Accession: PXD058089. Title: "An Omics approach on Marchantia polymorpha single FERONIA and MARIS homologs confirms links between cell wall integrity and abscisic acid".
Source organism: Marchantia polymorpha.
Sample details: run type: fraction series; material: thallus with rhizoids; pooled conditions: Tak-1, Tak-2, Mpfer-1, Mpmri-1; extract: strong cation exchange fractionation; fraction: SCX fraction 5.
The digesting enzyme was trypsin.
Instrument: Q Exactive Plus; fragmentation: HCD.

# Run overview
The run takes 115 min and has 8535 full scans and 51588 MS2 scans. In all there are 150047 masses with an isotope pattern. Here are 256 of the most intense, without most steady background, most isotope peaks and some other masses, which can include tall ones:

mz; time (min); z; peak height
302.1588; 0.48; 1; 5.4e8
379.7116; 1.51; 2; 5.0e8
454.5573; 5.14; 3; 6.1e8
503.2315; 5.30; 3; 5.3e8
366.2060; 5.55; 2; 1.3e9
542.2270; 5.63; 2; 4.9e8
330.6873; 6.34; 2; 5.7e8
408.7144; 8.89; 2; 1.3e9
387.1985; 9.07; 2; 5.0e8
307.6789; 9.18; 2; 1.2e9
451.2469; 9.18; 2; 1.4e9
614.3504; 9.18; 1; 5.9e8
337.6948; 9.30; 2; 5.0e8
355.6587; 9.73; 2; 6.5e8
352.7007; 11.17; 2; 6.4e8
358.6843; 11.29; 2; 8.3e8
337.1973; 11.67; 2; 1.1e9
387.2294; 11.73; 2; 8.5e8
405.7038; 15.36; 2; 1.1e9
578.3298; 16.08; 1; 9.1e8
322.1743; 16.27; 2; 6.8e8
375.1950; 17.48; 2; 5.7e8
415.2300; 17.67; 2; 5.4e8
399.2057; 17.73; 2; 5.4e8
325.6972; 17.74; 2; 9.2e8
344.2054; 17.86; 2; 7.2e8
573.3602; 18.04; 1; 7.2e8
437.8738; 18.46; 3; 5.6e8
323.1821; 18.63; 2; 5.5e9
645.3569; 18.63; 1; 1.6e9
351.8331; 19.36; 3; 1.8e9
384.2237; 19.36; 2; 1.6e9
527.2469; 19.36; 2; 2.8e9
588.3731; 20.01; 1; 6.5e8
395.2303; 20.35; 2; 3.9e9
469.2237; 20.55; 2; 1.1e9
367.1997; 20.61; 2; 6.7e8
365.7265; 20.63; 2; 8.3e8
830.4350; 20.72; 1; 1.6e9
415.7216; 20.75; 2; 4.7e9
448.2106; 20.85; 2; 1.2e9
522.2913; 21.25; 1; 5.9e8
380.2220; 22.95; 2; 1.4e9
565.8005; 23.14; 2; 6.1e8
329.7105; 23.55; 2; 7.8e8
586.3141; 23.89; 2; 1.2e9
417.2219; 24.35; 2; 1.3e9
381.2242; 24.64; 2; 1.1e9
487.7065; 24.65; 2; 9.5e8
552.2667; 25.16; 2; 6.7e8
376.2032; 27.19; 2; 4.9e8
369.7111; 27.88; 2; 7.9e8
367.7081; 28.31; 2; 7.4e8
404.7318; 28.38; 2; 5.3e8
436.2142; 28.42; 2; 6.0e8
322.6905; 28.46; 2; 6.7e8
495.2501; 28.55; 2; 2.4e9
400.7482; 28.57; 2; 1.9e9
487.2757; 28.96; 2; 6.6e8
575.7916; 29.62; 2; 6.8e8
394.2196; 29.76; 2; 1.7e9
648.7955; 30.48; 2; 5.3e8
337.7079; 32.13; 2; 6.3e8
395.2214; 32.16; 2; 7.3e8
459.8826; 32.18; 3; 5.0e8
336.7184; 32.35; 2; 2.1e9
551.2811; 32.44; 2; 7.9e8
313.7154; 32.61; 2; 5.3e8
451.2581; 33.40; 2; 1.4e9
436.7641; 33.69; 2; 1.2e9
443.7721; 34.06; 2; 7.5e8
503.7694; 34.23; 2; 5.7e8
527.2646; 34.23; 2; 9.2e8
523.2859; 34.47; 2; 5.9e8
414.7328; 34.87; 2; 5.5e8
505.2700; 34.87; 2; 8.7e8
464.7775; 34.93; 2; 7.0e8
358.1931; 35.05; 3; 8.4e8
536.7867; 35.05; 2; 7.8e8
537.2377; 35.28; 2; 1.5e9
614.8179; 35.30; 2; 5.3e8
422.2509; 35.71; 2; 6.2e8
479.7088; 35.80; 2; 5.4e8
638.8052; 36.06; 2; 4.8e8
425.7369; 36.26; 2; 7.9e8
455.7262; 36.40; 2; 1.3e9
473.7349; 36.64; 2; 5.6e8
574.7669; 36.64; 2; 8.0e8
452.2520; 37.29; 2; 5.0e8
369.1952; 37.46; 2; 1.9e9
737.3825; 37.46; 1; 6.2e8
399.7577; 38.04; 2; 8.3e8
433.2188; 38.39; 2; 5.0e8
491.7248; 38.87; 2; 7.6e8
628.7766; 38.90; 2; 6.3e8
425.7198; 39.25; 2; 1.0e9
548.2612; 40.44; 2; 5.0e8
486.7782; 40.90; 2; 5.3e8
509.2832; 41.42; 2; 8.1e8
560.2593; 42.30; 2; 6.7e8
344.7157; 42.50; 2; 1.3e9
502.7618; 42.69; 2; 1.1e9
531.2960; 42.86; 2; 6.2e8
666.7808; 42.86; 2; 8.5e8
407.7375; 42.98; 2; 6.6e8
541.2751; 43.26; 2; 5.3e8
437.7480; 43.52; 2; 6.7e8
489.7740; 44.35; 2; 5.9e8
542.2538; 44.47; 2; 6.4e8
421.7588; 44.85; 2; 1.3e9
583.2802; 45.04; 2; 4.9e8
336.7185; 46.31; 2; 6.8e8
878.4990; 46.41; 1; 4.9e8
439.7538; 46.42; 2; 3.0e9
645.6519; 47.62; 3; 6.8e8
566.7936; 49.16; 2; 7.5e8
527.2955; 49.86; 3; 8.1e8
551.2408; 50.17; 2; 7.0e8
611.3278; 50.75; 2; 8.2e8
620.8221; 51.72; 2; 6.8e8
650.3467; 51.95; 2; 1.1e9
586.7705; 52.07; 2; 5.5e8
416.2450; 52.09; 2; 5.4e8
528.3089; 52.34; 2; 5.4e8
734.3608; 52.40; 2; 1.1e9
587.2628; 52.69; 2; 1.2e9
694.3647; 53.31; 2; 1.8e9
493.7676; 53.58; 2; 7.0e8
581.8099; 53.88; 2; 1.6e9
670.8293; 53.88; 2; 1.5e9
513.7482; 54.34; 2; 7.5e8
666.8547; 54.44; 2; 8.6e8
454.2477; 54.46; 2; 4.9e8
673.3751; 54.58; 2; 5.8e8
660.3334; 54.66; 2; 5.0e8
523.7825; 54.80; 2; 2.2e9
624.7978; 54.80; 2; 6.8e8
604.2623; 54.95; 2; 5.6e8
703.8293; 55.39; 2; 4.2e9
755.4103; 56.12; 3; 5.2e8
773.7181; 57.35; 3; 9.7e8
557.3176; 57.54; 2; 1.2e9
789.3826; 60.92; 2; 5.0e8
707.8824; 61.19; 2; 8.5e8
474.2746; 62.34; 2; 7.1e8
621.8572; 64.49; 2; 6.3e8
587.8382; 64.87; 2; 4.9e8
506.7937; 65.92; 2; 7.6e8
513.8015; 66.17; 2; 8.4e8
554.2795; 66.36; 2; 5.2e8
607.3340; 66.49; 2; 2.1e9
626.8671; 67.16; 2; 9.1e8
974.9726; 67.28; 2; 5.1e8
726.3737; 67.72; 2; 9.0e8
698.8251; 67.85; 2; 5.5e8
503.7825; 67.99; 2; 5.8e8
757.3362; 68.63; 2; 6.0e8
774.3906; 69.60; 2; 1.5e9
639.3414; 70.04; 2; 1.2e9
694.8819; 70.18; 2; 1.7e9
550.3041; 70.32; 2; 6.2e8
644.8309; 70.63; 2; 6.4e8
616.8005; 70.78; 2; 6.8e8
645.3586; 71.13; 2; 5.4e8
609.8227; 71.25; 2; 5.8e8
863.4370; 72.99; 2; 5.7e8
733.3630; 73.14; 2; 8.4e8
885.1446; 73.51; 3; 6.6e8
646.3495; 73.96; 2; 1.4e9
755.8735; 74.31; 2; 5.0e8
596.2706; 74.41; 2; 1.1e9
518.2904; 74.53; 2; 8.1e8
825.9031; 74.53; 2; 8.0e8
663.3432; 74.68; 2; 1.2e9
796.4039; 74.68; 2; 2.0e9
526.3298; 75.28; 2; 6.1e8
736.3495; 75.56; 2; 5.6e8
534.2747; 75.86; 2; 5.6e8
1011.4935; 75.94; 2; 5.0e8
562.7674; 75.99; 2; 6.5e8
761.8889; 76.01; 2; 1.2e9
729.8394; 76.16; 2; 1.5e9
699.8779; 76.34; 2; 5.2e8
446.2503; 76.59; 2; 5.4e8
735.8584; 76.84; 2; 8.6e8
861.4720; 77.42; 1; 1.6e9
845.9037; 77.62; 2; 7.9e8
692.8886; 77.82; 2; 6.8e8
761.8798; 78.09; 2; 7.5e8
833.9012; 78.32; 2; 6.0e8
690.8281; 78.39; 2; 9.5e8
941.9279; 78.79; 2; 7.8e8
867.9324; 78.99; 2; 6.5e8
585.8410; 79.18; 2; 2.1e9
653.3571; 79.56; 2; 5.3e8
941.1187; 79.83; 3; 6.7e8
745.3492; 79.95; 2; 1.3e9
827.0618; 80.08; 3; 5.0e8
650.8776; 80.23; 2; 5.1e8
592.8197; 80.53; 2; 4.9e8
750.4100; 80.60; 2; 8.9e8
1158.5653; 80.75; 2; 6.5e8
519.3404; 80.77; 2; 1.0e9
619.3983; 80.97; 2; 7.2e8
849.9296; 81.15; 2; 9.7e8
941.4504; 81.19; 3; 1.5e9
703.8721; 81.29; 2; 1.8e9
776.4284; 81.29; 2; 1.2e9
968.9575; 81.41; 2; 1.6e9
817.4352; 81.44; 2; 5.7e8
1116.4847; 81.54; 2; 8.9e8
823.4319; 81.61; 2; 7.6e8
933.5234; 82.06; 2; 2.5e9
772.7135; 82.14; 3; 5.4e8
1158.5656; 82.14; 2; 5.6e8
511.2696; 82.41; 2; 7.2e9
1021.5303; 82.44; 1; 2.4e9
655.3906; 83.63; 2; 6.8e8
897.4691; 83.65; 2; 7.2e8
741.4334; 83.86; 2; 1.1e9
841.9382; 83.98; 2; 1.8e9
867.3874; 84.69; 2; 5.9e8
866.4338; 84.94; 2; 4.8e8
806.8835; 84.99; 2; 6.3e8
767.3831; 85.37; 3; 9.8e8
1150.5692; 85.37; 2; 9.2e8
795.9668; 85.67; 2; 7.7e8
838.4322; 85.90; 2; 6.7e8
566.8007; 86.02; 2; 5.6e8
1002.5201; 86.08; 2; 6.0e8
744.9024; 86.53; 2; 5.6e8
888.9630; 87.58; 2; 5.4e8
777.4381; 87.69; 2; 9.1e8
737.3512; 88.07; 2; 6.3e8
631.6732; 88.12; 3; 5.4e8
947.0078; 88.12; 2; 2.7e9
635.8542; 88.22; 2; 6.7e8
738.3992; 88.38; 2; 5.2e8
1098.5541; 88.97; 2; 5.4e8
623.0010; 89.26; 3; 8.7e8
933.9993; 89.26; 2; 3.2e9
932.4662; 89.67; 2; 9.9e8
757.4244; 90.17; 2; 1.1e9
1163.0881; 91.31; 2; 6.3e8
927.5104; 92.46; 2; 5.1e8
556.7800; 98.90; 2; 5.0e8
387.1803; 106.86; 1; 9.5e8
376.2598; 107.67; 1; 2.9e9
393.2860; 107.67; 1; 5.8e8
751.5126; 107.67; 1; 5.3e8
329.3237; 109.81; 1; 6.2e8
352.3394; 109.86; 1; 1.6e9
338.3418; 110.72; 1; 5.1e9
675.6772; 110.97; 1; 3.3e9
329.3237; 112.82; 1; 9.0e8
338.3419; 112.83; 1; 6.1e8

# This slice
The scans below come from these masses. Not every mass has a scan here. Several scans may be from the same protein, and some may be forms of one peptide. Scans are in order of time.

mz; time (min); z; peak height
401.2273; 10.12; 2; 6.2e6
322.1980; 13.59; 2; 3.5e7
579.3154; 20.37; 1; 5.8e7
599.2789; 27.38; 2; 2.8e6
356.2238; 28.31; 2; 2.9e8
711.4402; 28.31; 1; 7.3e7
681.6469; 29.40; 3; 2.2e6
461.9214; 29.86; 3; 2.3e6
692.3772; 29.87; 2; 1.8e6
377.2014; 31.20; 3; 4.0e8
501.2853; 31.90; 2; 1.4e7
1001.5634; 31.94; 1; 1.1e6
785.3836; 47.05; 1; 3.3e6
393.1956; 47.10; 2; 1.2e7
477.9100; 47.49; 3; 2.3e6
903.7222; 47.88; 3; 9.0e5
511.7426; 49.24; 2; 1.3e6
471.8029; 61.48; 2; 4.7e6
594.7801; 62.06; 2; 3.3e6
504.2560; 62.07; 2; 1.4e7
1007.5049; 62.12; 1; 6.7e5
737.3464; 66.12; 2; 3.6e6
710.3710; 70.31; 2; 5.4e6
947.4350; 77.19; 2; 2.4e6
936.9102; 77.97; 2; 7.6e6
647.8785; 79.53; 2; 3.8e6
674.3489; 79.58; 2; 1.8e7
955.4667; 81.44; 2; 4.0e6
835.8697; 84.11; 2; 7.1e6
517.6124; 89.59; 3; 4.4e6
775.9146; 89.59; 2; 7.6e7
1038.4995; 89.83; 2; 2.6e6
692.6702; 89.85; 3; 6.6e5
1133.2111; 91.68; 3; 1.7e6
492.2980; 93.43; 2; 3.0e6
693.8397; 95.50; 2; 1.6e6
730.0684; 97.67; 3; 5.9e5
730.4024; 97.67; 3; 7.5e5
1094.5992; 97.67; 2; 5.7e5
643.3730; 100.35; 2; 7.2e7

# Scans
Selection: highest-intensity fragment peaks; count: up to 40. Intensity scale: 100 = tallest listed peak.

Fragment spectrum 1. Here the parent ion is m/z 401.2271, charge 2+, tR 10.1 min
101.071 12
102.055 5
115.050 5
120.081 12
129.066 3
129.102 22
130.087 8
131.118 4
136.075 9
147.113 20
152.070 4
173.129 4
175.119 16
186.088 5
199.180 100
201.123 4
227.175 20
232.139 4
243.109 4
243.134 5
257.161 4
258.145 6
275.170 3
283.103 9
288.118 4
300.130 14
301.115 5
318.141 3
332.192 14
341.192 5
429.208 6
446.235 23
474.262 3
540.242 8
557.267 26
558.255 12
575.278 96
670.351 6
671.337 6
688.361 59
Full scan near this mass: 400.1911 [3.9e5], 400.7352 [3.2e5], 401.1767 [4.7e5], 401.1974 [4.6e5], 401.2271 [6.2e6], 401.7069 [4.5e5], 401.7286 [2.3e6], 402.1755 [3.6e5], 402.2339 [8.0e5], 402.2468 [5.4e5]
Annotated peaks:
147.113  y1 +K
275.170  y2 +Q
332.192  y3 +G
446.235  y4 +N
575.278  y5 +E
688.361  y6 +L
227.175  b2 +LL
129.102  y1-H2O
130.087  y1-NH3
257.161  y2-H2O
258.145  y2-NH3
429.208  y4-NH3
557.267  y5-H2O
558.255  y5-NH3
670.351  y6-H2O
671.337  y6-NH3
199.180  a2
186.088  internal GQ
243.134  internal LE
283.103  internal ENG-H2O
300.130  internal NGQ
301.115  internal ENG
101.071  imm. Q
102.055  imm. E
Top hit: LLENGQK
Reliability: 99%

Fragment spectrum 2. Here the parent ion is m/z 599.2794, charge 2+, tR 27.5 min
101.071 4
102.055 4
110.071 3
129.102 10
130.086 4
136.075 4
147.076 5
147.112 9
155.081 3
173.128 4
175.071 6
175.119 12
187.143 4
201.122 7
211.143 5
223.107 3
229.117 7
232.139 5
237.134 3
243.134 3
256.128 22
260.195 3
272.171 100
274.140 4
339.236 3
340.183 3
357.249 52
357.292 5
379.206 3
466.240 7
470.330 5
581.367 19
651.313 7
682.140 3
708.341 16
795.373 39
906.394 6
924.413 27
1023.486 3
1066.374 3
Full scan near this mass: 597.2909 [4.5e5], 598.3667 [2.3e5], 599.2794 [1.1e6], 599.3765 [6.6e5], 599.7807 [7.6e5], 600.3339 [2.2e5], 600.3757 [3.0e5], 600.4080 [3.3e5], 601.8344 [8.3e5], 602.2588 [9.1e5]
Annotated peaks:
175.119  y1 +R
232.139  y2 +G
379.206  y3 +F
466.240  y4 +S
651.313  y6 +GQ
708.341  y7 +G
795.373  y8 +S
924.413  y9 +E
1023.486  y10 +V
175.071  b2 +SS
274.140  b3 +V
906.394  y9-H2O
256.128  b3-H2O
147.076  a2
101.071  imm. Q
102.055  imm. E
Top hit: SSVESGGQSFGR
Reliability: 99%

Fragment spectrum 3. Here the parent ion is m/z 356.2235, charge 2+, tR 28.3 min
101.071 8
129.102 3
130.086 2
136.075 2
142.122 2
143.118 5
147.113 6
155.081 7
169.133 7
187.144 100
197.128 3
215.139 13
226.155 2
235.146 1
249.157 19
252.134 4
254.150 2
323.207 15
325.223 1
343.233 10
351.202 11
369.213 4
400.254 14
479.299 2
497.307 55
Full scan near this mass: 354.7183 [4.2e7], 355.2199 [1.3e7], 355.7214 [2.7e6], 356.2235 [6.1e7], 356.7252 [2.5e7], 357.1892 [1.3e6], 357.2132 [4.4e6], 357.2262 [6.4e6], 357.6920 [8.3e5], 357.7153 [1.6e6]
Annotated peaks:
147.113  y1 +K
343.233  y3 +PV
400.254  y4 +G
497.307  y5 +P
249.157  y5 2+
215.139  b2 +TL
369.213  b4 +PG
129.102  y1-H2O
130.086  y1-NH3
325.223  y3-H2O
197.128  b2-H2O
351.202  b4-H2O
187.144  a2
155.081  internal PG
252.134  internal PGP
254.150  internal GPV
Top hit: TLPGPVK
Reliability: 98%

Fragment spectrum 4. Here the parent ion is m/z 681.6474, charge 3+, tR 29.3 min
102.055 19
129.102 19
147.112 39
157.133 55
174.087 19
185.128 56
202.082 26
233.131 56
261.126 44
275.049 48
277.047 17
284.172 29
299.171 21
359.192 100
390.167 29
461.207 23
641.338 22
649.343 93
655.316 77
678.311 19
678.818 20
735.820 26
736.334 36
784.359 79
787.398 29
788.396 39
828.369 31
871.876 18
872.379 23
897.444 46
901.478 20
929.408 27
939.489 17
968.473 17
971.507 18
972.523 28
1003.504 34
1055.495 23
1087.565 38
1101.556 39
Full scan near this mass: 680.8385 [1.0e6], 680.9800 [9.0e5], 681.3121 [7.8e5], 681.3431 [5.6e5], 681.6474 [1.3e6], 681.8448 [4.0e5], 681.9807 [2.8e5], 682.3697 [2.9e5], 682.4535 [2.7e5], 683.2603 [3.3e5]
Annotated peaks:
147.112  y1 +K
284.172  y2 +H
655.316  y6
784.359  y7 +E
897.444  y8 +L
968.473  y9 +A
1055.495  y10 +S
678.311  y14 2+
735.820  y15 2+ +D
828.369  y17 2+ +GQ
871.876  y18 2+ +S
185.128  b2 +LA
299.171  b3 +N
129.102  y1-H2O
157.133  a2
102.055  imm. E
678.818  y14 2+ isotope
872.379  y18 2+ isotope
Top hit: LANSGQDGGGESALEGGQEHK with an M+2 precursor
Reliability: 99%

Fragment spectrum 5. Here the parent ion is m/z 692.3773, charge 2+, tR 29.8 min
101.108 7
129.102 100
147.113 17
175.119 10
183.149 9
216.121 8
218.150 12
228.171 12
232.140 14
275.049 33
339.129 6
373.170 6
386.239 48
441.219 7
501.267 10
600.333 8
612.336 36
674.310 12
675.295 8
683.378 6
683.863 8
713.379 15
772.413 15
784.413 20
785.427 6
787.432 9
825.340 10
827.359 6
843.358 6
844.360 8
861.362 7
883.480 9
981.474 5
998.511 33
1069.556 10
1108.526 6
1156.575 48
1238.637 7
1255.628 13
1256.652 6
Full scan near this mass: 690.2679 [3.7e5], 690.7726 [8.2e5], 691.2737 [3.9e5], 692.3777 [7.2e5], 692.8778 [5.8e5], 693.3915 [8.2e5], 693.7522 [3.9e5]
Annotated peaks:
147.113  y1 +K
218.150  y2 +A
612.336  y6
713.379  y7 +T
784.413  y8 +A
883.480  y9 +V
1069.556  y11 +AD
1156.575  y12 +S
1255.628  y13 +V
228.171  b2 +KV
386.239  b4 +SA
501.267  b5 +D
600.333  b6 +V
772.413  b8 +AT
998.511  b10 +PE
129.102  y1-H2O
1238.637  y13-NH3
981.474  b10-NH3
101.108  a1
683.378  p-H2O 2+
683.863  p-NH3 2+
373.170  internal VSAD
Top hit: KVSADVATPEPAAK
Reliability: 99%

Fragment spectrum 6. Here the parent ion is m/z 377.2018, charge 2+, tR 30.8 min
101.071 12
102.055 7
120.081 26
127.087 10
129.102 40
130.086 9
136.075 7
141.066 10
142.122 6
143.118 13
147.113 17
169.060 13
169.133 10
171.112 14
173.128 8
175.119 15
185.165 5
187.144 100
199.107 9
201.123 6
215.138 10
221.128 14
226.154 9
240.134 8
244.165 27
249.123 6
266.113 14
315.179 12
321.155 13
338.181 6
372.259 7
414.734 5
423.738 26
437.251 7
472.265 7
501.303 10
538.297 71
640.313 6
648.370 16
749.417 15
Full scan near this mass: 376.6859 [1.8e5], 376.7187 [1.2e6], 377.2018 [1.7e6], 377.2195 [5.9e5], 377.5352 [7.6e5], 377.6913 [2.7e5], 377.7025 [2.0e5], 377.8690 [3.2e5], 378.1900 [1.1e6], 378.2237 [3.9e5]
Annotated peaks: nothing assigned
Top hit: not identified

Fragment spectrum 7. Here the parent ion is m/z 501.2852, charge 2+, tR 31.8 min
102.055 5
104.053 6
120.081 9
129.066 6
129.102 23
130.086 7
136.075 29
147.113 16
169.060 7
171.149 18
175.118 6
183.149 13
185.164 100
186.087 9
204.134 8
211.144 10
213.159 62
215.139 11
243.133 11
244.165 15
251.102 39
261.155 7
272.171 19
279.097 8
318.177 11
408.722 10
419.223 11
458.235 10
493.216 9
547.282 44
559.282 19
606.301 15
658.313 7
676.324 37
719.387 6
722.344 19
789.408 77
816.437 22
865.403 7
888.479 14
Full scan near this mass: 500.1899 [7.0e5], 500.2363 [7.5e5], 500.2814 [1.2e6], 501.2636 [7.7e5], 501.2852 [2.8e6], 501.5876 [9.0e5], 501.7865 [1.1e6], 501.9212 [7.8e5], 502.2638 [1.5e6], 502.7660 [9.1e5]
Annotated peaks:
147.113  y1 +K
261.155  y2 +N
318.177  y3 +G
419.223  y4 +T
547.282  y6 +GA
676.324  y7 +E
789.408  y8 +I
888.479  y9 +V
213.159  b2 +IV
129.102  y1-H2O
130.086  y1-NH3
658.313  y7-H2O
185.164  a2
129.066  internal GA
215.139  internal IE-CO
243.133  internal IE
102.055  imm. E
Top hit: IVIEGATGNK
Reliability: 99%
Further peaks fit a co-eluting peptide: GQPLIAC(cam)SR [z=2] - y1 175.118, b2 186.087, y4 493.216, y5 606.301, y6 719.387, y7 816.437

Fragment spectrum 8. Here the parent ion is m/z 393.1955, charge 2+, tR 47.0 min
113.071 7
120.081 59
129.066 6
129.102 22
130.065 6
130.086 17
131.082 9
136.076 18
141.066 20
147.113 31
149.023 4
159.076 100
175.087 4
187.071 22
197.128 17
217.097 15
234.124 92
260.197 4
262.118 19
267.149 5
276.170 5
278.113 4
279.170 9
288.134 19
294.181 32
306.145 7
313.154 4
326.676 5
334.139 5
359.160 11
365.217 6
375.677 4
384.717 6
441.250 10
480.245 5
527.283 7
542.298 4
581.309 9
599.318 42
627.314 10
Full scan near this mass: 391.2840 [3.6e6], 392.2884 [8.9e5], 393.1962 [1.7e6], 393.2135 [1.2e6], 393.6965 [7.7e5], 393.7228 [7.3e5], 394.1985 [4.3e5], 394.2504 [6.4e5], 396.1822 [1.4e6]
Annotated peaks:
147.113  y1 +K
294.181  y2 +F
441.250  y3 +F
542.298  y4 +T
599.318  y5 +G
187.071  b2 +DA
129.102  y1-H2O
130.086  y1-NH3
276.170  y2-H2O
581.309  y5-H2O
326.676  y6-H2O 2+
159.076  a2
129.066  internal AG
288.134  internal GTF-H2O
306.145  internal GTF
120.081  imm. F
Top hit: DAGTFFK
Reliability: 95%

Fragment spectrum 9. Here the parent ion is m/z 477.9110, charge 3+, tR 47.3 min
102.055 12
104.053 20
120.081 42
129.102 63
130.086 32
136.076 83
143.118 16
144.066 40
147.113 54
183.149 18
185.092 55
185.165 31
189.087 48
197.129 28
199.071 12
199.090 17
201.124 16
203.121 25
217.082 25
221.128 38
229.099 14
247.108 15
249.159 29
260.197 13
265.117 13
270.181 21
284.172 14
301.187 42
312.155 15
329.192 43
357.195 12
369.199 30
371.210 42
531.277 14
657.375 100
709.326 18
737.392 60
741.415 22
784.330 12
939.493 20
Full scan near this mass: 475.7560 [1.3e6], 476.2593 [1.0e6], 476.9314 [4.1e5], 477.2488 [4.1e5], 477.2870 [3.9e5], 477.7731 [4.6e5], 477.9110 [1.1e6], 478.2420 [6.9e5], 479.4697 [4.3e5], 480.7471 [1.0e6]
Annotated peaks:
147.113  y1 +K
284.172  y2 +H
737.392  y6
369.199  y6 2+
939.493  y8 +TT
217.082  b2 +DT
129.102  y1-H2O
130.086  y1-NH3
199.071  b2-H2O
312.155  b3-H2O
189.087  a2
102.055  imm. E
136.076  imm. Y
Top hit: DTLYTTPENLHK
Reliability: 85%

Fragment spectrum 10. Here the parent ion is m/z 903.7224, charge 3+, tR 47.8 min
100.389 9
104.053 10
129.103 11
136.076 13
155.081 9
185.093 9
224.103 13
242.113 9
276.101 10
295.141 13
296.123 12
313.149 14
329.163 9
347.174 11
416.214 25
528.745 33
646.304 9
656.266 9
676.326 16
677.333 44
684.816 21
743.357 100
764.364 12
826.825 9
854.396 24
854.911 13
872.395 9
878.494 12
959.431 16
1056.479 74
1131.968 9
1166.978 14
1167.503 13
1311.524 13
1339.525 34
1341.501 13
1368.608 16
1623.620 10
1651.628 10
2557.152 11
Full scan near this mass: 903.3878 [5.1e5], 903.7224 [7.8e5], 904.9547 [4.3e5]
Annotated peaks:
646.304  y6
743.357  y7 +P
872.395  y8 +E
959.431  y9 +S
1056.479  y10 +P
528.745  y10 2+
684.816  y14 2+
276.101  b3 +MGS
1339.525  b12
129.103  y1-H2O
1311.524  a12
155.081  internal PG
185.093  internal PS
224.103  internal PGS-H2O
242.113  internal PGS
313.149  internal PGSA
104.053  imm. M
136.076  imm. Y
Top hit: MGSVADDDRDNYPGSAPSEPPGESEK with an M+2 precursor
Reliability: 90%

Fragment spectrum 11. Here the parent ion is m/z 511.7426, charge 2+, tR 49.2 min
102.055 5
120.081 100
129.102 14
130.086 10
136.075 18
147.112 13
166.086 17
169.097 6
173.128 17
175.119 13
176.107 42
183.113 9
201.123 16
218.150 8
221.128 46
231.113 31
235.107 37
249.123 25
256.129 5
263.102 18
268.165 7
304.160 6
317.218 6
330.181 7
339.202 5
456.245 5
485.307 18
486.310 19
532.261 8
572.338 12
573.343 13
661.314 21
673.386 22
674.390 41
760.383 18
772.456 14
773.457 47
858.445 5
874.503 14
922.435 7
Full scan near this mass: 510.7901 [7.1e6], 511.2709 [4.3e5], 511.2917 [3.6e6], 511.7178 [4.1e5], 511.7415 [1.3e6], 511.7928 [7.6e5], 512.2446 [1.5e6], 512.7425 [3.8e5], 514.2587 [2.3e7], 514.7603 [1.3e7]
Annotated peaks:
175.119  y1 +R
304.160  y2 +E
661.314  y5 +EVE
760.383  y6 +V
263.102  b2 +DF
235.107  a2
102.055  imm. E
120.081  imm. F
Top hit: DFVEVEER
Reliability: 65%

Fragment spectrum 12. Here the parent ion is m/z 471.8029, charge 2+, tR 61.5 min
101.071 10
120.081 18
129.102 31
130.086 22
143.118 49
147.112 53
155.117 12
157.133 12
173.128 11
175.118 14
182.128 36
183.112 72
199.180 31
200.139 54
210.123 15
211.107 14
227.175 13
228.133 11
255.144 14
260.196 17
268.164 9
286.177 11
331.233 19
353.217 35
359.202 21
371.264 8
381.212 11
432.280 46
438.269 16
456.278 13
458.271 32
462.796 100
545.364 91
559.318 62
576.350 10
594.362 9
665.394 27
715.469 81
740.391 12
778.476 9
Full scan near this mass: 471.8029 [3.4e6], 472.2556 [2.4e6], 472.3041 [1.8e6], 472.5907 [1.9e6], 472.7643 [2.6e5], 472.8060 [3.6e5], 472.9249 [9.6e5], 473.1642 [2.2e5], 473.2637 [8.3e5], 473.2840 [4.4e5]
Annotated peaks:
147.112  y1 +K
260.196  y2 +I
331.233  y3 +A
432.280  y4 +T
545.364  y5 +I
715.469  y7 +GI
228.133  b2 +QV
129.102  y1-H2O
130.086  y1-NH3
210.123  b2-H2O
211.107  b2-NH3
381.212  b4-NH3
594.362  b6-H2O
665.394  b7-H2O
778.476  b8-H2O
101.071  a1
200.139  a2
462.796  p-H2O 2+
199.180  internal II-CO
227.175  internal II
268.164  internal ITA-H2O
286.177  internal ITA
Top hit: QVGIITAIK
Reliability: 99%

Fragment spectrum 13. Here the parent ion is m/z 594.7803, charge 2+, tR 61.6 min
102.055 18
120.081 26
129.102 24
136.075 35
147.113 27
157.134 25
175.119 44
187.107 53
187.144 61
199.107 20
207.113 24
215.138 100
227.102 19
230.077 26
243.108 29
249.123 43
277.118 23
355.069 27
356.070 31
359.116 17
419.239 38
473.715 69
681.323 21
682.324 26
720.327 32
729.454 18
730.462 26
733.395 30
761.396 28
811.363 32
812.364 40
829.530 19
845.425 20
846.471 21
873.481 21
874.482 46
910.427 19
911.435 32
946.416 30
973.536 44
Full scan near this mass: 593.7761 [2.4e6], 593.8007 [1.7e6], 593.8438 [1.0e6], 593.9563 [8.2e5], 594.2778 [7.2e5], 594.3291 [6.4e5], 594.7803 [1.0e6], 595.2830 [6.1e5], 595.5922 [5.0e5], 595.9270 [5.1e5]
Annotated peaks:
175.119  y1 +R
419.239  y3 +PF
720.327  y6 +GED
946.416  y8 +PE
473.715  y8 2+
102.055  a1
215.138  a2
120.081  imm. F
Top hit: EIPEGEDPFR
Reliability: 90%

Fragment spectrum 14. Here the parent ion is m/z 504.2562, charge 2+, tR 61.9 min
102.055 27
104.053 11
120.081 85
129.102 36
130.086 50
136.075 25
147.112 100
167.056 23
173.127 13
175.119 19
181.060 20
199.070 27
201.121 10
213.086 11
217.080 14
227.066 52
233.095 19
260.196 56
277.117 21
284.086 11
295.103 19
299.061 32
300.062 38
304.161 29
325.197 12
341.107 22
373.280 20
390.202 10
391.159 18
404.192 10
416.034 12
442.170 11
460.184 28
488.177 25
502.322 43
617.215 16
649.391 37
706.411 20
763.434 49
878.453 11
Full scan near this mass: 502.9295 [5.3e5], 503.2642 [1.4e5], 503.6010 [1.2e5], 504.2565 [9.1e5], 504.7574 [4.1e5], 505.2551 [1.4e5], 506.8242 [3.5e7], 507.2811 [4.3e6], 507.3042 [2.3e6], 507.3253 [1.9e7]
Annotated peaks:
147.112  y1 +K
260.196  y2 +I
373.280  y3 +I
502.322  y4 +E
649.391  y5 +F
325.197  y5 2+
706.411  y6 +G
763.434  y7 +G
878.453  y8 +D
129.102  y1-H2O
130.086  y1-NH3
227.066  b2-H2O
284.086  b3-H2O
341.107  b4-H2O
488.177  b5-H2O
617.215  b6-H2O
102.055  a1
217.080  a2
277.117  internal FE
390.202  internal FEI
391.159  internal GGFE
120.081  imm. F
Top hit: EDGGFEIIK
Reliability: 99%

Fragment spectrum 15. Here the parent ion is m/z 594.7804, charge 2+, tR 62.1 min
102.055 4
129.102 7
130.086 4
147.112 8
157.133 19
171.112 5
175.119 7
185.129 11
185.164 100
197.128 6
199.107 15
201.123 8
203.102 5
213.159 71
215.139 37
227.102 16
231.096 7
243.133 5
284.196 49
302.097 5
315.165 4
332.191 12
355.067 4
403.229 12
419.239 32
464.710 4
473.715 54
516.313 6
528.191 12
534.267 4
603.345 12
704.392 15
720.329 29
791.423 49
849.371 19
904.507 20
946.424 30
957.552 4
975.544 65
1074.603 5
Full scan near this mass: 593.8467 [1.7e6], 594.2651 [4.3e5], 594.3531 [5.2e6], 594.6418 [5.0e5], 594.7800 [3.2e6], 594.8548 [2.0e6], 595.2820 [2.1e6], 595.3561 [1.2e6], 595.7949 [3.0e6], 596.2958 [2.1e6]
The same precursor as scan 13. Recurring here: that scan's y1, y3, y6, y8 and y8 2+.
Annotated peaks:
175.119  y1 +R
419.239  y3 +PF
534.267  y4 +D
720.329  y6 +GE
849.371  y7 +E
946.424  y8 +P
473.715  y8 2+
243.133  b2 +EI
464.710  y8-H2O 2+
102.055  a1
215.139  a2
302.097  internal GED
528.191  internal PEGED
Top hit: EIPEGEDPFR
Reliability: 99%
Further peaks fit a co-eluting peptide: IVALSTSLANAK [z=2] - y1 147.112, b2 213.159, b3 284.196, y3 332.191, y4 403.229, y5 516.313, y6 603.345, y7 704.392, y8 791.423, y9 904.507, y10 975.544

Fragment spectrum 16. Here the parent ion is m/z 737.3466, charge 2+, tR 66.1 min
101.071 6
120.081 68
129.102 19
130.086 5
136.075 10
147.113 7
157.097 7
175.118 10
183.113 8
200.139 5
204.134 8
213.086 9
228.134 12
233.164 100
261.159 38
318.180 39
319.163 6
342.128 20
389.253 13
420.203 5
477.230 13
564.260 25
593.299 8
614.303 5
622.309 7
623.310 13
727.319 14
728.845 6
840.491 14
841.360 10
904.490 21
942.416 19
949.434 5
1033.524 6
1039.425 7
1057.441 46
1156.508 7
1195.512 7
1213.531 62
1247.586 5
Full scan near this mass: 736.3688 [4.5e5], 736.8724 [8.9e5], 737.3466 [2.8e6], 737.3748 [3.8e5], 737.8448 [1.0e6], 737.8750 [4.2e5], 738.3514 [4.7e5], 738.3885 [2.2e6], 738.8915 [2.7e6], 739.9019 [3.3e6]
Annotated peaks:
147.113  y1 +K
204.134  y2 +G
319.163  y3 +D
420.203  y4 +T
477.230  y5 +G
564.260  y6 +S
727.319  y7 +Y
841.360  y8 +N
942.416  y9 +T
1057.441  y10 +D
1156.508  y11 +V
1213.531  y12 +G
261.159  b2 +FL
318.180  b3 +G
129.102  y1-H2O
130.086  y1-NH3
1039.425  y10-H2O
1195.512  y12-H2O
233.164  a2
157.097  internal GV
120.081  imm. F
136.075  imm. Y
Top hit: FLGVDTNYSGTDGK
Reliability: 99%

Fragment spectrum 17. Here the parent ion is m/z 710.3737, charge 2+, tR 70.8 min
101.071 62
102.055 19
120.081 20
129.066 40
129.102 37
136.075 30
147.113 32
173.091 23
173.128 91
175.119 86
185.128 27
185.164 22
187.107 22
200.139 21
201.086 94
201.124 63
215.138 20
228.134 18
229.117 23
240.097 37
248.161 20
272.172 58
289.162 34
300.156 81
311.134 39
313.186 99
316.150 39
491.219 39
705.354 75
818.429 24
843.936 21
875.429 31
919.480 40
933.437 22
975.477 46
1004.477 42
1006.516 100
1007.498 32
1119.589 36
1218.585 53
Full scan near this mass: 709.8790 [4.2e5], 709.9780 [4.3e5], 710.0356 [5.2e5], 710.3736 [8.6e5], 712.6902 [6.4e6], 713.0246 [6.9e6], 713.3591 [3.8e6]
Annotated peaks:
175.119  y1 +R
289.162  y2 +N
491.219  y4 +SD
705.354  y6 +TI
818.429  y7 +I
919.480  y8 +T
1006.516  y9 +S
1119.589  y10 +L
201.086  b2 +AE
300.156  b3 +V
173.091  a2
316.150  internal ISD
102.055  imm. E
Top hit: AEVLSTITISDNR with an M+1 precursor
Reliability: 90%

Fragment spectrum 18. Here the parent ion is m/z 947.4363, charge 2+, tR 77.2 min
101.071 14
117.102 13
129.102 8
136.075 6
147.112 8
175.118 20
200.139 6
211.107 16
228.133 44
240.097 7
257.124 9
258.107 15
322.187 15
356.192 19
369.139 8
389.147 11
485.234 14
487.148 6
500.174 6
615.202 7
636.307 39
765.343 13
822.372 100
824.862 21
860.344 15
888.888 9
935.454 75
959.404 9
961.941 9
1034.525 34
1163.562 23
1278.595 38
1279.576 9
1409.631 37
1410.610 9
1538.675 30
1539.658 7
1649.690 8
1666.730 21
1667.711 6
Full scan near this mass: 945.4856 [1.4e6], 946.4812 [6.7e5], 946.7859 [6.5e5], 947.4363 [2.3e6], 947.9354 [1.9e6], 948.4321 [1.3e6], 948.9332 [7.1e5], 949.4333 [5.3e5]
Annotated peaks:
175.118  y1 +R
322.187  y2 +F
636.307  y5 +GQE
765.343  y6 +E
822.372  y7 +G
935.454  y8 +L
1034.525  y9 +V
1163.562  y10 +E
1278.595  y11 +D
1409.631  y12 +M
1538.675  y13 +E
1666.730  y14 +Q
228.133  b2 +VQ
356.192  b3 +Q
485.234  b4 +E
860.344  b7 +MDE
959.404  b8 +V
824.862  y14-H2O 2+
888.888  y15-H2O 2+
211.107  b2-NH3
200.139  a2
240.097  internal QE-H2O
257.124  internal QQ
258.107  internal QE
389.147  internal QEM
101.071  imm. Q
Top hit: VQQEMDEVLGEGQEFR
Reliability: 65%
Next best: VQQEMDEVLGEGEQFR (35%)
The fragments do not clearly separate these candidates.

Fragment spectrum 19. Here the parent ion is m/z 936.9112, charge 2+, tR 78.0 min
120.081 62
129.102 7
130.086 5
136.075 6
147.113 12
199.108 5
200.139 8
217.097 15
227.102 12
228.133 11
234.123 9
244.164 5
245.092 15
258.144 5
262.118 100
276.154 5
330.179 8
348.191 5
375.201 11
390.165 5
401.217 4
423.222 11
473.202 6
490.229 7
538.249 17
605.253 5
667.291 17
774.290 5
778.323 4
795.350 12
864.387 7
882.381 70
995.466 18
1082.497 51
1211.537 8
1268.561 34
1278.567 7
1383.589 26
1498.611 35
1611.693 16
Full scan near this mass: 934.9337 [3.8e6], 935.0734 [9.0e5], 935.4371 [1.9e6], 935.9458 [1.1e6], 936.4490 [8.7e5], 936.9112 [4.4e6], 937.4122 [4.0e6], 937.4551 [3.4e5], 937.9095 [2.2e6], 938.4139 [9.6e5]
Annotated peaks:
147.113  y1 +K
276.154  y2 +E
423.222  y3 +F
538.249  y4 +D
667.291  y5 +E
795.350  y6 +Q
882.381  y7 +S
995.466  y8 +I
1082.497  y9 +S
1211.537  y10 +E
1268.561  y11 +G
1383.589  y12 +D
1498.611  y13 +D
1611.693  y14 +L
262.118  b2 +FN
375.201  b3 +L
490.229  b4 +D
605.253  b5 +D
129.102  y1-H2O
130.086  y1-NH3
258.144  y2-H2O
778.323  y6-NH3
245.092  b2-NH3
473.202  b4-NH3
774.290  b7-NH3
234.123  a2
200.139  internal NL-CO
228.133  internal NL
120.081  imm. F
Top hit: FNLDDGESISQEDFEK
Reliability: 99%

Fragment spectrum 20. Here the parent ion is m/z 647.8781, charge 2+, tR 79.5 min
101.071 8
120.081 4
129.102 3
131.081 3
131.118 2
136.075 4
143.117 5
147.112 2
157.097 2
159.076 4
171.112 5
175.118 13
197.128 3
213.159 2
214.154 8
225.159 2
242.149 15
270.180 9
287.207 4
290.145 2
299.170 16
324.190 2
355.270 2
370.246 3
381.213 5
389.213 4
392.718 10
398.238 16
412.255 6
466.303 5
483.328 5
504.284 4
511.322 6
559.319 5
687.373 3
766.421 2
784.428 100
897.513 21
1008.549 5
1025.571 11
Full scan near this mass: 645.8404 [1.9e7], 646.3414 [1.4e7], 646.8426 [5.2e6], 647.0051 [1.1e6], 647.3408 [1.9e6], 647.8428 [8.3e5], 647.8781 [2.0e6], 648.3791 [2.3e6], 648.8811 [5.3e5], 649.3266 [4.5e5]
Annotated peaks:
175.118  y1 +R
290.145  y2 +D
389.213  y3 +V
559.319  y5 +GI
687.373  y6 +Q
784.428  y7 +P
392.718  y7 2+
897.513  y8 +L
1025.571  y9 +Q
157.097  b2 +VG
270.180  b3 +I
398.238  b4 +Q
511.322  b5 +L
766.421  y7-H2O
1008.549  y9-NH3
504.284  y9-H2O 2+
381.213  b4-NH3
129.102  a2
370.246  a4
483.328  a5
143.117  internal GI-CO
171.112  internal GI
213.159  internal IV
214.154  internal IQ-CO
242.149  internal IQ
299.170  internal GIQ
412.255  internal GIQL
101.071  imm. Q
Top hit: VGIQLPQGIVDR
Reliability: 99%

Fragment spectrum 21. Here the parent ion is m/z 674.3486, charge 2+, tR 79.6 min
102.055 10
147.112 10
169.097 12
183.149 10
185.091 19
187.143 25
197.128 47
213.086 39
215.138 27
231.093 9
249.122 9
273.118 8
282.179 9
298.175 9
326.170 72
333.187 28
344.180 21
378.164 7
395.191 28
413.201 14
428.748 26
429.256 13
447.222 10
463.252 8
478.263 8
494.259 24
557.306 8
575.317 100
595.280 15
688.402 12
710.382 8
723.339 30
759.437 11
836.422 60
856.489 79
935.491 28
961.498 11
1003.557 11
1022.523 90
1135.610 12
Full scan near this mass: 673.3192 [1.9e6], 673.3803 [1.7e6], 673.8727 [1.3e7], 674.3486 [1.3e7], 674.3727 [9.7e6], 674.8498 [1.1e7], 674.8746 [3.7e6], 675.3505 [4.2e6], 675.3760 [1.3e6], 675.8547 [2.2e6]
Annotated peaks:
333.187  y3 +GTR
595.280  y5 +FD
723.339  y6 +Q
836.422  y7 +I
935.491  y8 +V
1022.523  y9 +S
1135.610  y10 +I
213.086  b2 +DP
326.170  b3 +I
413.201  b4 +S
395.191  b4-H2O
494.259  b5-H2O
185.091  a2
298.175  a3
Top hit: DPISVIQFDGTR
Reliability: 99%
Further peaks fit a co-eluting peptide: LTEFPALPPAYK [z=2] - y1 147.112, b2 215.138, b3 344.180, y4 478.263, y5 575.317, y6 688.402, y7 759.437, y8 856.489, y9 1003.557

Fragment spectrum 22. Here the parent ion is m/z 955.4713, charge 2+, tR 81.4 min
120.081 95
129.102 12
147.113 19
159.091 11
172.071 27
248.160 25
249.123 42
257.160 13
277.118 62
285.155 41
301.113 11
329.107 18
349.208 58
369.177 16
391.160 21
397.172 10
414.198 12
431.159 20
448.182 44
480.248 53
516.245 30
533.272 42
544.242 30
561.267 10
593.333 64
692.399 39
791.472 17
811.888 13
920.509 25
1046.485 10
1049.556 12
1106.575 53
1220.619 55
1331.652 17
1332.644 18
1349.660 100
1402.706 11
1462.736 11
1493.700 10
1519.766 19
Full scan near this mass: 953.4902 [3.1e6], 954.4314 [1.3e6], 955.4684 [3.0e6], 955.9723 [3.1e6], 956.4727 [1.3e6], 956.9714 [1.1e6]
Annotated peaks:
147.113  y1 +K
248.160  y2 +T
349.208  y3 +T
480.248  y4 +M
593.333  y5 +L
692.399  y6 +V
791.472  y7 +V
920.509  y8 +E
1049.556  y9 +E
1106.575  y10 +G
1220.619  y11 +N
1349.660  y12 +E
1462.736  y13 +I
1519.766  y14 +G
277.118  b2 +FE
391.160  b3 +N
448.182  b4 +G
561.267  b5 +I
129.102  y1-H2O
1331.652  y12-H2O
1332.644  y12-NH3
431.159  b4-NH3
544.242  b5-NH3
249.123  a2
533.272  a5
172.071  internal NG
285.155  internal NGI
301.113  internal ENG
414.198  internal ENGI
120.081  imm. F
Top hit: FENGIENGEEVVLMTTK
Reliability: 90%

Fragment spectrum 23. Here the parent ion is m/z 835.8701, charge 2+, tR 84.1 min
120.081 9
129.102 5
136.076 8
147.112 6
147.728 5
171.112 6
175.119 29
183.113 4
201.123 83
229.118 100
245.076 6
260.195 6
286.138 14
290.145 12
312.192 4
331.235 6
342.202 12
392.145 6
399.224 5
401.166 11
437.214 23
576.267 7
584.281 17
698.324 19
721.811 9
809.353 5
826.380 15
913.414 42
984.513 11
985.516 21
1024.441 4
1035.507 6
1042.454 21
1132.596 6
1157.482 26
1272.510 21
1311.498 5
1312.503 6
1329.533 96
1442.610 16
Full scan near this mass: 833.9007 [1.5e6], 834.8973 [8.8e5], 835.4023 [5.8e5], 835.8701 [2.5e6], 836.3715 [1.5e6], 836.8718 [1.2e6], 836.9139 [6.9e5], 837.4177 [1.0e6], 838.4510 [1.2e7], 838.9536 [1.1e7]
Annotated peaks:
175.119  y1 +R
290.145  y2 +D
437.214  y3 +F
584.281  y4 +F
698.324  y5 +N
826.380  y6 +Q
913.414  y7 +S
1042.454  y8 +E
1157.482  y9 +D
1272.510  y10 +D
1329.533  y11 +G
1442.610  y12 +L
721.811  y12 2+
229.118  b2 +DL
342.202  b3 +L
399.224  b4 +G
809.353  y6-NH3
1024.441  y8-H2O
1312.503  y11-NH3
201.123  a2
171.112  internal LG
245.076  internal DE
286.138  internal LGD
401.166  internal LGDD
120.081  imm. F
Top hit: DLLGDDESQNFFDR
Reliability: 99%

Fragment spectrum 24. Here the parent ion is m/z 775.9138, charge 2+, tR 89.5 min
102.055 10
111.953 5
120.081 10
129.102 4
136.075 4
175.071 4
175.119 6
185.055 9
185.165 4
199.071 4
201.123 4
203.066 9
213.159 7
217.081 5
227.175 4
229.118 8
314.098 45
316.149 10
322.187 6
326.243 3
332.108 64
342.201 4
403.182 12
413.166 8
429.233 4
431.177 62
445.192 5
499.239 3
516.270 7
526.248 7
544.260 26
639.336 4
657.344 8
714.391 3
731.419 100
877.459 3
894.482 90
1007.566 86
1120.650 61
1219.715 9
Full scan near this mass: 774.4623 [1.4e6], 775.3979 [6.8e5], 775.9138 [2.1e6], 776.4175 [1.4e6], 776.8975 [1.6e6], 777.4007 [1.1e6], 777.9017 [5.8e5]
Annotated peaks:
175.119  y1 +R
322.187  y2 +F
731.419  y6
894.482  y7 +Y
1007.566  y8 +L
1120.650  y9 +I
1219.715  y10 +V
203.066  b2 +DS
332.108  b3 +E
431.177  b4 +V
544.260  b5 +I
657.344  b6 +L
714.391  y6-NH3
877.459  y7-NH3
185.055  b2-H2O
314.098  b3-H2O
413.166  b4-H2O
526.248  b5-H2O
639.336  b6-H2O
175.071  a2
403.182  a4
185.165  internal VI-CO
199.071  internal SE-H2O
201.123  internal EV-CO
213.159  internal VI
217.081  internal SE
227.175  internal IL
229.118  internal EV
316.149  internal SEV
326.243  internal VIL
342.201  internal EVI
429.233  internal SEVI
102.055  imm. E
120.081  imm. F
136.075  imm. Y
Top hit: DSEVILYPQAIFR
Reliability: 99%

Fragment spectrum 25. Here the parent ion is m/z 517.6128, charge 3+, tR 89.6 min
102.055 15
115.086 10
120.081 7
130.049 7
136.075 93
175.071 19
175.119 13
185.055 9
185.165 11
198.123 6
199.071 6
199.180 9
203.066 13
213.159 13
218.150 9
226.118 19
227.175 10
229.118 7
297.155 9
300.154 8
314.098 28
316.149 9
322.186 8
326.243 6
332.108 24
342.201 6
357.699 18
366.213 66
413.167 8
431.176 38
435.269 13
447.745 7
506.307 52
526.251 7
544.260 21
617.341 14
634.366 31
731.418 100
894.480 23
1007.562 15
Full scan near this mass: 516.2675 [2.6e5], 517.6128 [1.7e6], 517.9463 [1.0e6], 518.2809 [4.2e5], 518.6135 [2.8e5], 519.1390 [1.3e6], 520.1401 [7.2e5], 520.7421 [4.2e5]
Same neutral mass as scan 24, in a different charge state and at about the same time. Shared peaks include that scan's b3, b4, b5, y1, y2, y6, y7 and y8.
Annotated peaks:
175.119  y1 +R
322.186  y2 +F
435.269  y3 +I
506.307  y4 +A
634.366  y5 +Q
731.418  y6 +P
366.213  y6 2+
894.480  y7 +Y
447.745  y7 2+
1007.562  y8 +L
203.066  b2 +DS
332.108  b3 +E
431.176  b4 +V
544.260  b5 +I
617.341  y5-NH3
357.699  y6-NH3 2+
185.055  b2-H2O
314.098  b3-H2O
413.167  b4-H2O
526.251  b5-H2O
175.071  a2
185.165  internal VI-CO
198.123  internal PQ-CO
199.180  internal IL-CO
213.159  internal VI
226.118  internal PQ
227.175  internal IL
229.118  internal EV
297.155  internal PQA
316.149  internal SEV
326.243  internal VIL
342.201  internal EVI
102.055  imm. E
120.081  imm. F
136.075  imm. Y
Top hit: DSEVILYPQAIFR
Reliability: 99%

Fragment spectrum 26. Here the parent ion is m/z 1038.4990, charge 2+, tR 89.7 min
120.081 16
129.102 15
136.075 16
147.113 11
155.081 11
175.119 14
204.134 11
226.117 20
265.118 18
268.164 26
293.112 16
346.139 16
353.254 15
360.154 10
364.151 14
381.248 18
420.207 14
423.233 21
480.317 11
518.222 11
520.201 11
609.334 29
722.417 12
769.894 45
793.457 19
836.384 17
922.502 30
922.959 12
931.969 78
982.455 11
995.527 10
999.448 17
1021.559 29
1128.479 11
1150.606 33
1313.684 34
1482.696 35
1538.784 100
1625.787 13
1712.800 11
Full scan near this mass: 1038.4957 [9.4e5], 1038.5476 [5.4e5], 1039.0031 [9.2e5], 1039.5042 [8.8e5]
Annotated peaks:
175.119  y1 +R
423.233  y3 +FT
609.334  y5 +SV
722.417  y6 +L
793.457  y7 +A
922.502  y8 +E
1021.559  y9 +V
1150.606  y10 +E
1313.684  y11 +Y
1538.784  y13 +PQ
769.894  y13 2+
293.112  b2 +EY
364.151  b3 +A
346.139  b3-H2O
520.201  b5-H2O
265.118  a2
226.117  internal PQ
518.222  internal PQYE
120.081  imm. F
136.075  imm. Y
Top hit: EYASSPQYEVEALSVFTR
Reliability: 99%

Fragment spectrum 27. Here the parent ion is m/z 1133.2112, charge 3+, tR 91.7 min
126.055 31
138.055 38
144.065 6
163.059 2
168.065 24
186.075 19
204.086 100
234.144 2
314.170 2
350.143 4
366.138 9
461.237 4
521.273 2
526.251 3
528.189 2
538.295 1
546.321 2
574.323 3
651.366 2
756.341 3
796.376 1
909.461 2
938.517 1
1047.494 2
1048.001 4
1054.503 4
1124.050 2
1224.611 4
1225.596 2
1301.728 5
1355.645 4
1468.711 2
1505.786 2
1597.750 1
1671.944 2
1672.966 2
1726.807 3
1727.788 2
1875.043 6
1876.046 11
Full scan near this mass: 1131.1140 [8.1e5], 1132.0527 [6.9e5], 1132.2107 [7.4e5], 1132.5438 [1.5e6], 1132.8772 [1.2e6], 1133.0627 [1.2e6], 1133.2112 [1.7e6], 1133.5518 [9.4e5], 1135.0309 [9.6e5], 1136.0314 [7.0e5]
Annotated peaks:
1468.711  y24 2+
461.237  b4
574.323  b5 +I
1505.786  b13
Top hit: SYPLIKNMLEMKGVEM(ox)HETWWSLSQTNK with an M+1 precursor
Reliability: 20%
Next best: SYPLIKNMLEMKGVEM(ox)HETWWSLSQTN(deam)K (10%); SYPLIKNMLEMKGVEMHETWW(ox)SLSQTNK with an M+1 precursor (5%); SYPLIKNMLEMKGVEMHETW(ox)WSLSQTNK with an M+1 precursor (5%)

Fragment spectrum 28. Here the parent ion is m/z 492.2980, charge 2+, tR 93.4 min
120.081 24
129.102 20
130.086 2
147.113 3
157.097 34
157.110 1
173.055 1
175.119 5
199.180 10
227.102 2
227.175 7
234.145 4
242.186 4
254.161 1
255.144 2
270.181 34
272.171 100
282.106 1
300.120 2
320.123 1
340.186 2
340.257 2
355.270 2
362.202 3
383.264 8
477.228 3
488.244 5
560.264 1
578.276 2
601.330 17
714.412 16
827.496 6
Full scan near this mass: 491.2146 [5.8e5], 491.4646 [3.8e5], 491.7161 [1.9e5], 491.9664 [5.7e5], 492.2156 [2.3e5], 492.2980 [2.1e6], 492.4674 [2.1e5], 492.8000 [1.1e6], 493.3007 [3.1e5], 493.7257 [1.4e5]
Annotated peaks:
175.119  y1 +R
272.171  y2 +P
601.330  y5 +ELS
714.412  y6 +L
827.496  y7 +I
157.097  b2 +GV
270.181  b3 +I
383.264  b4 +L
254.161  y2-H2O
255.144  y2-NH3
129.102  a2
242.186  a3
355.270  a4
199.180  internal IL-CO
227.175  internal IL
Top hit: GVILELSPR
Reliability: 35%
Next best: GIVLELSPR (25%)
The order of two neighbouring residues is in doubt.

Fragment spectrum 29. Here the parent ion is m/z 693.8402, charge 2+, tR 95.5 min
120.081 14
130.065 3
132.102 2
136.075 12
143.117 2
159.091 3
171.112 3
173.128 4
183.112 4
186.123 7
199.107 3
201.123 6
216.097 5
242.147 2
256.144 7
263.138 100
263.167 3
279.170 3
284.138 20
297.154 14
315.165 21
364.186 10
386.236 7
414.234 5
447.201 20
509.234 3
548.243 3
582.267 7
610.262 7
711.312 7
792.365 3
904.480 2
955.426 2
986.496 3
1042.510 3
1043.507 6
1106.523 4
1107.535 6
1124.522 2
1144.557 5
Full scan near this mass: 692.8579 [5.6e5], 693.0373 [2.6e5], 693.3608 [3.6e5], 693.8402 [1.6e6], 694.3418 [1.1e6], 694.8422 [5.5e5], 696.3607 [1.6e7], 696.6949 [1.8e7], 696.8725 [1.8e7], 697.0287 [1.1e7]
Annotated peaks:
263.138  y2 +PF
364.186  y3 +T
201.123  b2 +VT
315.165  b3 +N
414.234  b4 +V
509.234  y4-H2O
955.426  y7-H2O
183.112  b2-H2O
297.154  b3-H2O
1106.523  b9-H2O
173.128  a2
386.236  a4
171.112  internal TP-CO
199.107  internal TP
216.097  internal TN
256.144  internal PW-CO
284.138  internal PW
447.201  internal PWY
610.262  internal PWYY
711.312  internal PWYYT
120.081  imm. F
136.075  imm. Y
159.091  imm. W
1107.535  b9-H2O isotope
Top hit: VTNVPWYYTPF
Reliability: 99%

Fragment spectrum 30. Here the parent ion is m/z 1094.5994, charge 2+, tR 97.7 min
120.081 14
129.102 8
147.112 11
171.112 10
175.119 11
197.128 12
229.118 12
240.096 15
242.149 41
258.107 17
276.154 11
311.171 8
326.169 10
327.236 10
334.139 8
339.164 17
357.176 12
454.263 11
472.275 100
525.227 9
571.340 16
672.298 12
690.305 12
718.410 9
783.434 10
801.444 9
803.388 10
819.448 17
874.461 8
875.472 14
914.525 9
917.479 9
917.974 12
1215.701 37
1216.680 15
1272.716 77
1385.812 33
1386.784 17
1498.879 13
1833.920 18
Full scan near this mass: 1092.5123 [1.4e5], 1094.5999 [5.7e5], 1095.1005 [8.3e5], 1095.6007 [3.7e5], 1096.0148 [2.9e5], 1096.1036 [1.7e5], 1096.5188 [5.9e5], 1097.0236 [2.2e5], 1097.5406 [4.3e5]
Annotated peaks:
147.112  y1 +K
276.154  y2 +E
472.275  y4 +PV
571.340  y5 +V
718.410  y6 +F
819.448  y7 +T
1215.701  y11
1272.716  y12 +G
1385.812  y13 +L
1498.879  y14 +L
258.107  b2 +EQ
357.176  b3 +V
690.305  b6 +EGF
803.388  b7 +L
129.102  y1-H2O
454.263  y4-H2O
801.444  y7-H2O
240.096  b2-H2O
339.164  b3-H2O
525.227  b5-H2O
672.298  b6-H2O
171.112  internal LG
197.128  internal VP
229.118  internal VE
326.169  internal PVE
334.139  internal EGF
120.081  imm. F
Top hit: EQVEGFLLGPSLVTFVPVEK
Reliability: 99%

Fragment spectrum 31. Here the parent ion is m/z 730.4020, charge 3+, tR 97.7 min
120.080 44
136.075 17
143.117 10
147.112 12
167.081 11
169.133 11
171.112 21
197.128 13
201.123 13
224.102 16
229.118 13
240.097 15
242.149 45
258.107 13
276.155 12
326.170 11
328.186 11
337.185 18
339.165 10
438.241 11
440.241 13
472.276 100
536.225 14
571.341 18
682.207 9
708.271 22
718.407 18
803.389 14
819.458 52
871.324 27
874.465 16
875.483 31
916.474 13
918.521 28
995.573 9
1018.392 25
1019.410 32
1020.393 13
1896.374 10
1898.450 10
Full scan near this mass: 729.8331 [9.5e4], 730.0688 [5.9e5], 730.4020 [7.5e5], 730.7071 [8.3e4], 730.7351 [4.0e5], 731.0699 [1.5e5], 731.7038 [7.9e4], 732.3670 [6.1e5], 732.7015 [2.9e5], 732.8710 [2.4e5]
Annotated peaks:
147.112  y1 +K
276.155  y2 +E
472.276  y4 +PV
571.341  y5 +V
718.407  y6 +F
819.458  y7 +T
918.521  y8 +V
258.107  b2 +EQ
803.389  b7
916.474  b8 +L
240.097  b2-H2O
339.165  b3-H2O
143.117  internal LG-CO
169.133  internal VP-CO
171.112  internal LG
197.128  internal VP
201.123  internal SL
229.118  internal VE
326.170  internal PVE
120.080  imm. F
Top hit: EQVEGFLLGPSLVTFVPVEK with an M+1 precursor
Reliability: 99%

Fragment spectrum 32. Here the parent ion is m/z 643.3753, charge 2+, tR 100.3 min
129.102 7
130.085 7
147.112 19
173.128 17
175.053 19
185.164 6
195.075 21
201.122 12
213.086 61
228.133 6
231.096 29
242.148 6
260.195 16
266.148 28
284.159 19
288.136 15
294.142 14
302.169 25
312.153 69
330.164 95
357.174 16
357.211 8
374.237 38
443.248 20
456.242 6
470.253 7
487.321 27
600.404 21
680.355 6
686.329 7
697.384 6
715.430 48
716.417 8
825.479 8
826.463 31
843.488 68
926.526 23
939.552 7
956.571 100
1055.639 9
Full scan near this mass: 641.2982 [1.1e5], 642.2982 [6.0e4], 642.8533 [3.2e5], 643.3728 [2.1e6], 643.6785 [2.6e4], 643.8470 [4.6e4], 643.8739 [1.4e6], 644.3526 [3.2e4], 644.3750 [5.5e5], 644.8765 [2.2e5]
Annotated peaks:
147.112  y1 +K
260.195  y2 +L
374.237  y3 +N
487.321  y4 +L
600.404  y5 +L
715.430  y6 +D
843.488  y7 +Q
956.571  y8 +L
1055.639  y9 +V
231.096  b2 +(ac)-ST
330.164  b3 +V
443.248  b4 +L
686.329  b6 +QD
129.102  y1-H2O
130.085  y1-NH3
357.211  y3-NH3
825.479  y7-H2O
826.463  y7-NH3
939.552  y8-NH3
213.086  b2-H2O
312.153  b3-H2O
302.169  a3
173.128  internal TV-CO
201.122  internal TV
228.133  internal LN
242.148  internal LQ
357.174  internal LQD
456.242  internal VLQD
Top hit: (ac)-STVLQDLLNLK
Reliability: 90%

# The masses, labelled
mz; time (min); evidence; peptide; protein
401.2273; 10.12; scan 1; LLENGQK; Uncharacterized protein (A0AAF6BJX1)
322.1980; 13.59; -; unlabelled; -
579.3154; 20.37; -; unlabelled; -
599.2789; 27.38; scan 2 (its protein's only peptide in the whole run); SSVESGGQSFGR; BAH domain-containing protein (A0A176WIZ5) (rests on one peptide)
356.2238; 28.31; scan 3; TLPGPVK; Glutamine synthetase (A0A176VVX0)
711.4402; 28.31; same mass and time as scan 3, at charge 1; TLPGPVK; Glutamine synthetase (A0A176VVX0)
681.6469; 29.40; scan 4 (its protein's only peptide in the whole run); LANSGQDGGGESALEGGQEHK with an M+2 precursor; BAH domain-containing protein (A0A176WIZ5) (rests on one peptide)
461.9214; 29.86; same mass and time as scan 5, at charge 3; KVSADVATPEPAAK; Uncharacterized protein (A0A176W938)
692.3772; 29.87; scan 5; KVSADVATPEPAAK; Uncharacterized protein (A0A176W938)
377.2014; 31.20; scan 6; unlabelled; -
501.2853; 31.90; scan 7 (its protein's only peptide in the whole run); IVIEGATGNK; Uncharacterized protein (A0A176VVI0) (rests on one peptide)
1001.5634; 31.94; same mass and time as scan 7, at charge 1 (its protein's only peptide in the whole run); IVIEGATGNK; Uncharacterized protein (A0A176VVI0) (rests on one peptide)
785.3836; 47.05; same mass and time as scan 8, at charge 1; DAGTFFK; Cytochrome P450 (A0A176WCA9)
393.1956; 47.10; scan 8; DAGTFFK; Cytochrome P450 (A0A176WCA9)
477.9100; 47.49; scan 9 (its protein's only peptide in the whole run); DTLYTTPENLHK; Uncharacterized protein (A0A176W5A5) (rests on one peptide)
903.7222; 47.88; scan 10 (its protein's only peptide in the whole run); MGSVADDDRDNYPGSAPSEPPGESEK with an M+2 precursor; BAH domain-containing protein (A0A176WIZ5) (rests on one peptide)
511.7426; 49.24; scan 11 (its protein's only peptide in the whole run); DFVEVEER (uncertain); PRELI/MSF1 domain-containing protein (A0AAF6ATN4), if the peptide is right (rests on one peptide)
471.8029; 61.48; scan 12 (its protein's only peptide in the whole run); QVGIITAIK; Prostamide/prostaglandin F synthase (A0A176WK54) (rests on one peptide)
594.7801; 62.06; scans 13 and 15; EIPEGEDPFR; Uncharacterized protein (A0AAF6BJX1)
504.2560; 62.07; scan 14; EDGGFEIIK; Glutamine synthetase (A0A176VVX0)
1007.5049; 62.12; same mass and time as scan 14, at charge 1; EDGGFEIIK; Glutamine synthetase (A0A176VVX0)
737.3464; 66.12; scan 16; FLGVDTNYSGTDGK; Cytochrome P450 (A0A176WCA9)
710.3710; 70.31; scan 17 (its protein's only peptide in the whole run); AEVLSTITISDNR with an M+1 precursor; Uncharacterized protein (A0A176VVI0) (rests on one peptide)
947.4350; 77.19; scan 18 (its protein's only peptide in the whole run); VQQEMDEVLGEGQEFR (uncertain); a variant or close relative of Tyrosinase copper-binding domain-containing protein (A0A176W5U5), if the peptide is right (rests on one peptide)
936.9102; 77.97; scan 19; FNLDDGESISQEDFEK; EF-hand domain-containing protein (A0A176WRB5)
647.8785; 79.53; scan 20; VGIQLPQGIVDR; Glycosyltransferase (A0A176VLZ7)
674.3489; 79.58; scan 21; DPISVIQFDGTR; EF-hand domain-containing protein (A0A176WRB5)
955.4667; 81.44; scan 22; FENGIENGEEVVLMTTK; Uncharacterized protein (A0A176W938)
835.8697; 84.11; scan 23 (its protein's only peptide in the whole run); DLLGDDESQNFFDR; Plastid division regulator MinE (A0A176WJI5) (rests on one peptide)
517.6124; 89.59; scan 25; DSEVILYPQAIFR; Glutamine synthetase (A0A176VVX0)
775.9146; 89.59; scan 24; DSEVILYPQAIFR; Glutamine synthetase (A0A176VVX0)
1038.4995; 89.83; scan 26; EYASSPQYEVEALSVFTR; EF-hand domain-containing protein (A0A176WRB5)
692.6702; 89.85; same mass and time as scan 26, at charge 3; EYASSPQYEVEALSVFTR; EF-hand domain-containing protein (A0A176WRB5)
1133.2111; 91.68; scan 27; SYPLIKNMLEMKGVEM(ox)HETWWSLSQTNK with an M+1 precursor (only a guess); Cytochrome P450 (A0A176WCA9), if the peptide is right
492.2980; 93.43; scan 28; GVILELSPR (only a guess); -
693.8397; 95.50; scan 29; VTNVPWYYTPF; Uncharacterized protein (A0AAF6BJX1)
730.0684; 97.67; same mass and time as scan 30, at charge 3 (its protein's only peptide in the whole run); EQVEGFLLGPSLVTFVPVEK; Elongator complex protein 5 (A0AAF6BXV1) (rests on one peptide)
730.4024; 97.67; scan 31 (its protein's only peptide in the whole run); EQVEGFLLGPSLVTFVPVEK with an M+1 precursor; Elongator complex protein 5 (A0AAF6BXV1) (rests on one peptide)
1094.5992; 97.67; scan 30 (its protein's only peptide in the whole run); EQVEGFLLGPSLVTFVPVEK; Elongator complex protein 5 (A0AAF6BXV1) (rests on one peptide)
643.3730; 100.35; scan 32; (ac)-STVLQDLLNLK; Glutamine synthetase (A0A176VVX0)

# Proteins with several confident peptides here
- Scans 1, 13, 15 and 29: 3 peptides of Uncharacterized protein (Mp_5g18970, A0AAF6BJX1). These scans cover residues 104-120 and 219-229 of its 357 residues.
- Scans 2, 4 and 10: 3 peptides of BAH domain-containing protein (AXG93_2912s1560, A0A176WIZ5). These scans cover residues 690-715, 1048-1059 and 1202-1222 of its 1819 residues.
- Scans 3, 14, 24, 25 and 32: 4 peptides of Glutamine synthetase (AXG93_1052s1080, A0A176VVX0). These scans cover residues 2-12, 40-46, 68-80 and 260-268 of its 374 residues.
- Scans 5 and 22: 2 peptides of Uncharacterized protein (AXG93_4486s1110, A0A176W938). These scans cover residues 291-307 and 434-447 of its 557 residues.
- Scans 7 and 17: 2 peptides of Uncharacterized protein (AXG93_1988s1130, A0A176VVI0). These scans cover residues 254-266 and 271-280 of its 371 residues.
- Scans 8 and 16: 2 peptides of Cytochrome P450 (AXG93_2956s1230, A0A176WCA9). These scans cover residues 432-445 and 490-496 of its 515 residues. Scan 27 may belong here too.
- Scans 19, 21 and 26: 3 peptides of EF-hand domain-containing protein (AXG93_4461s1300, A0A176WRB5). These scans cover residues 107-118, 121-138 and 298-313 of its 341 residues.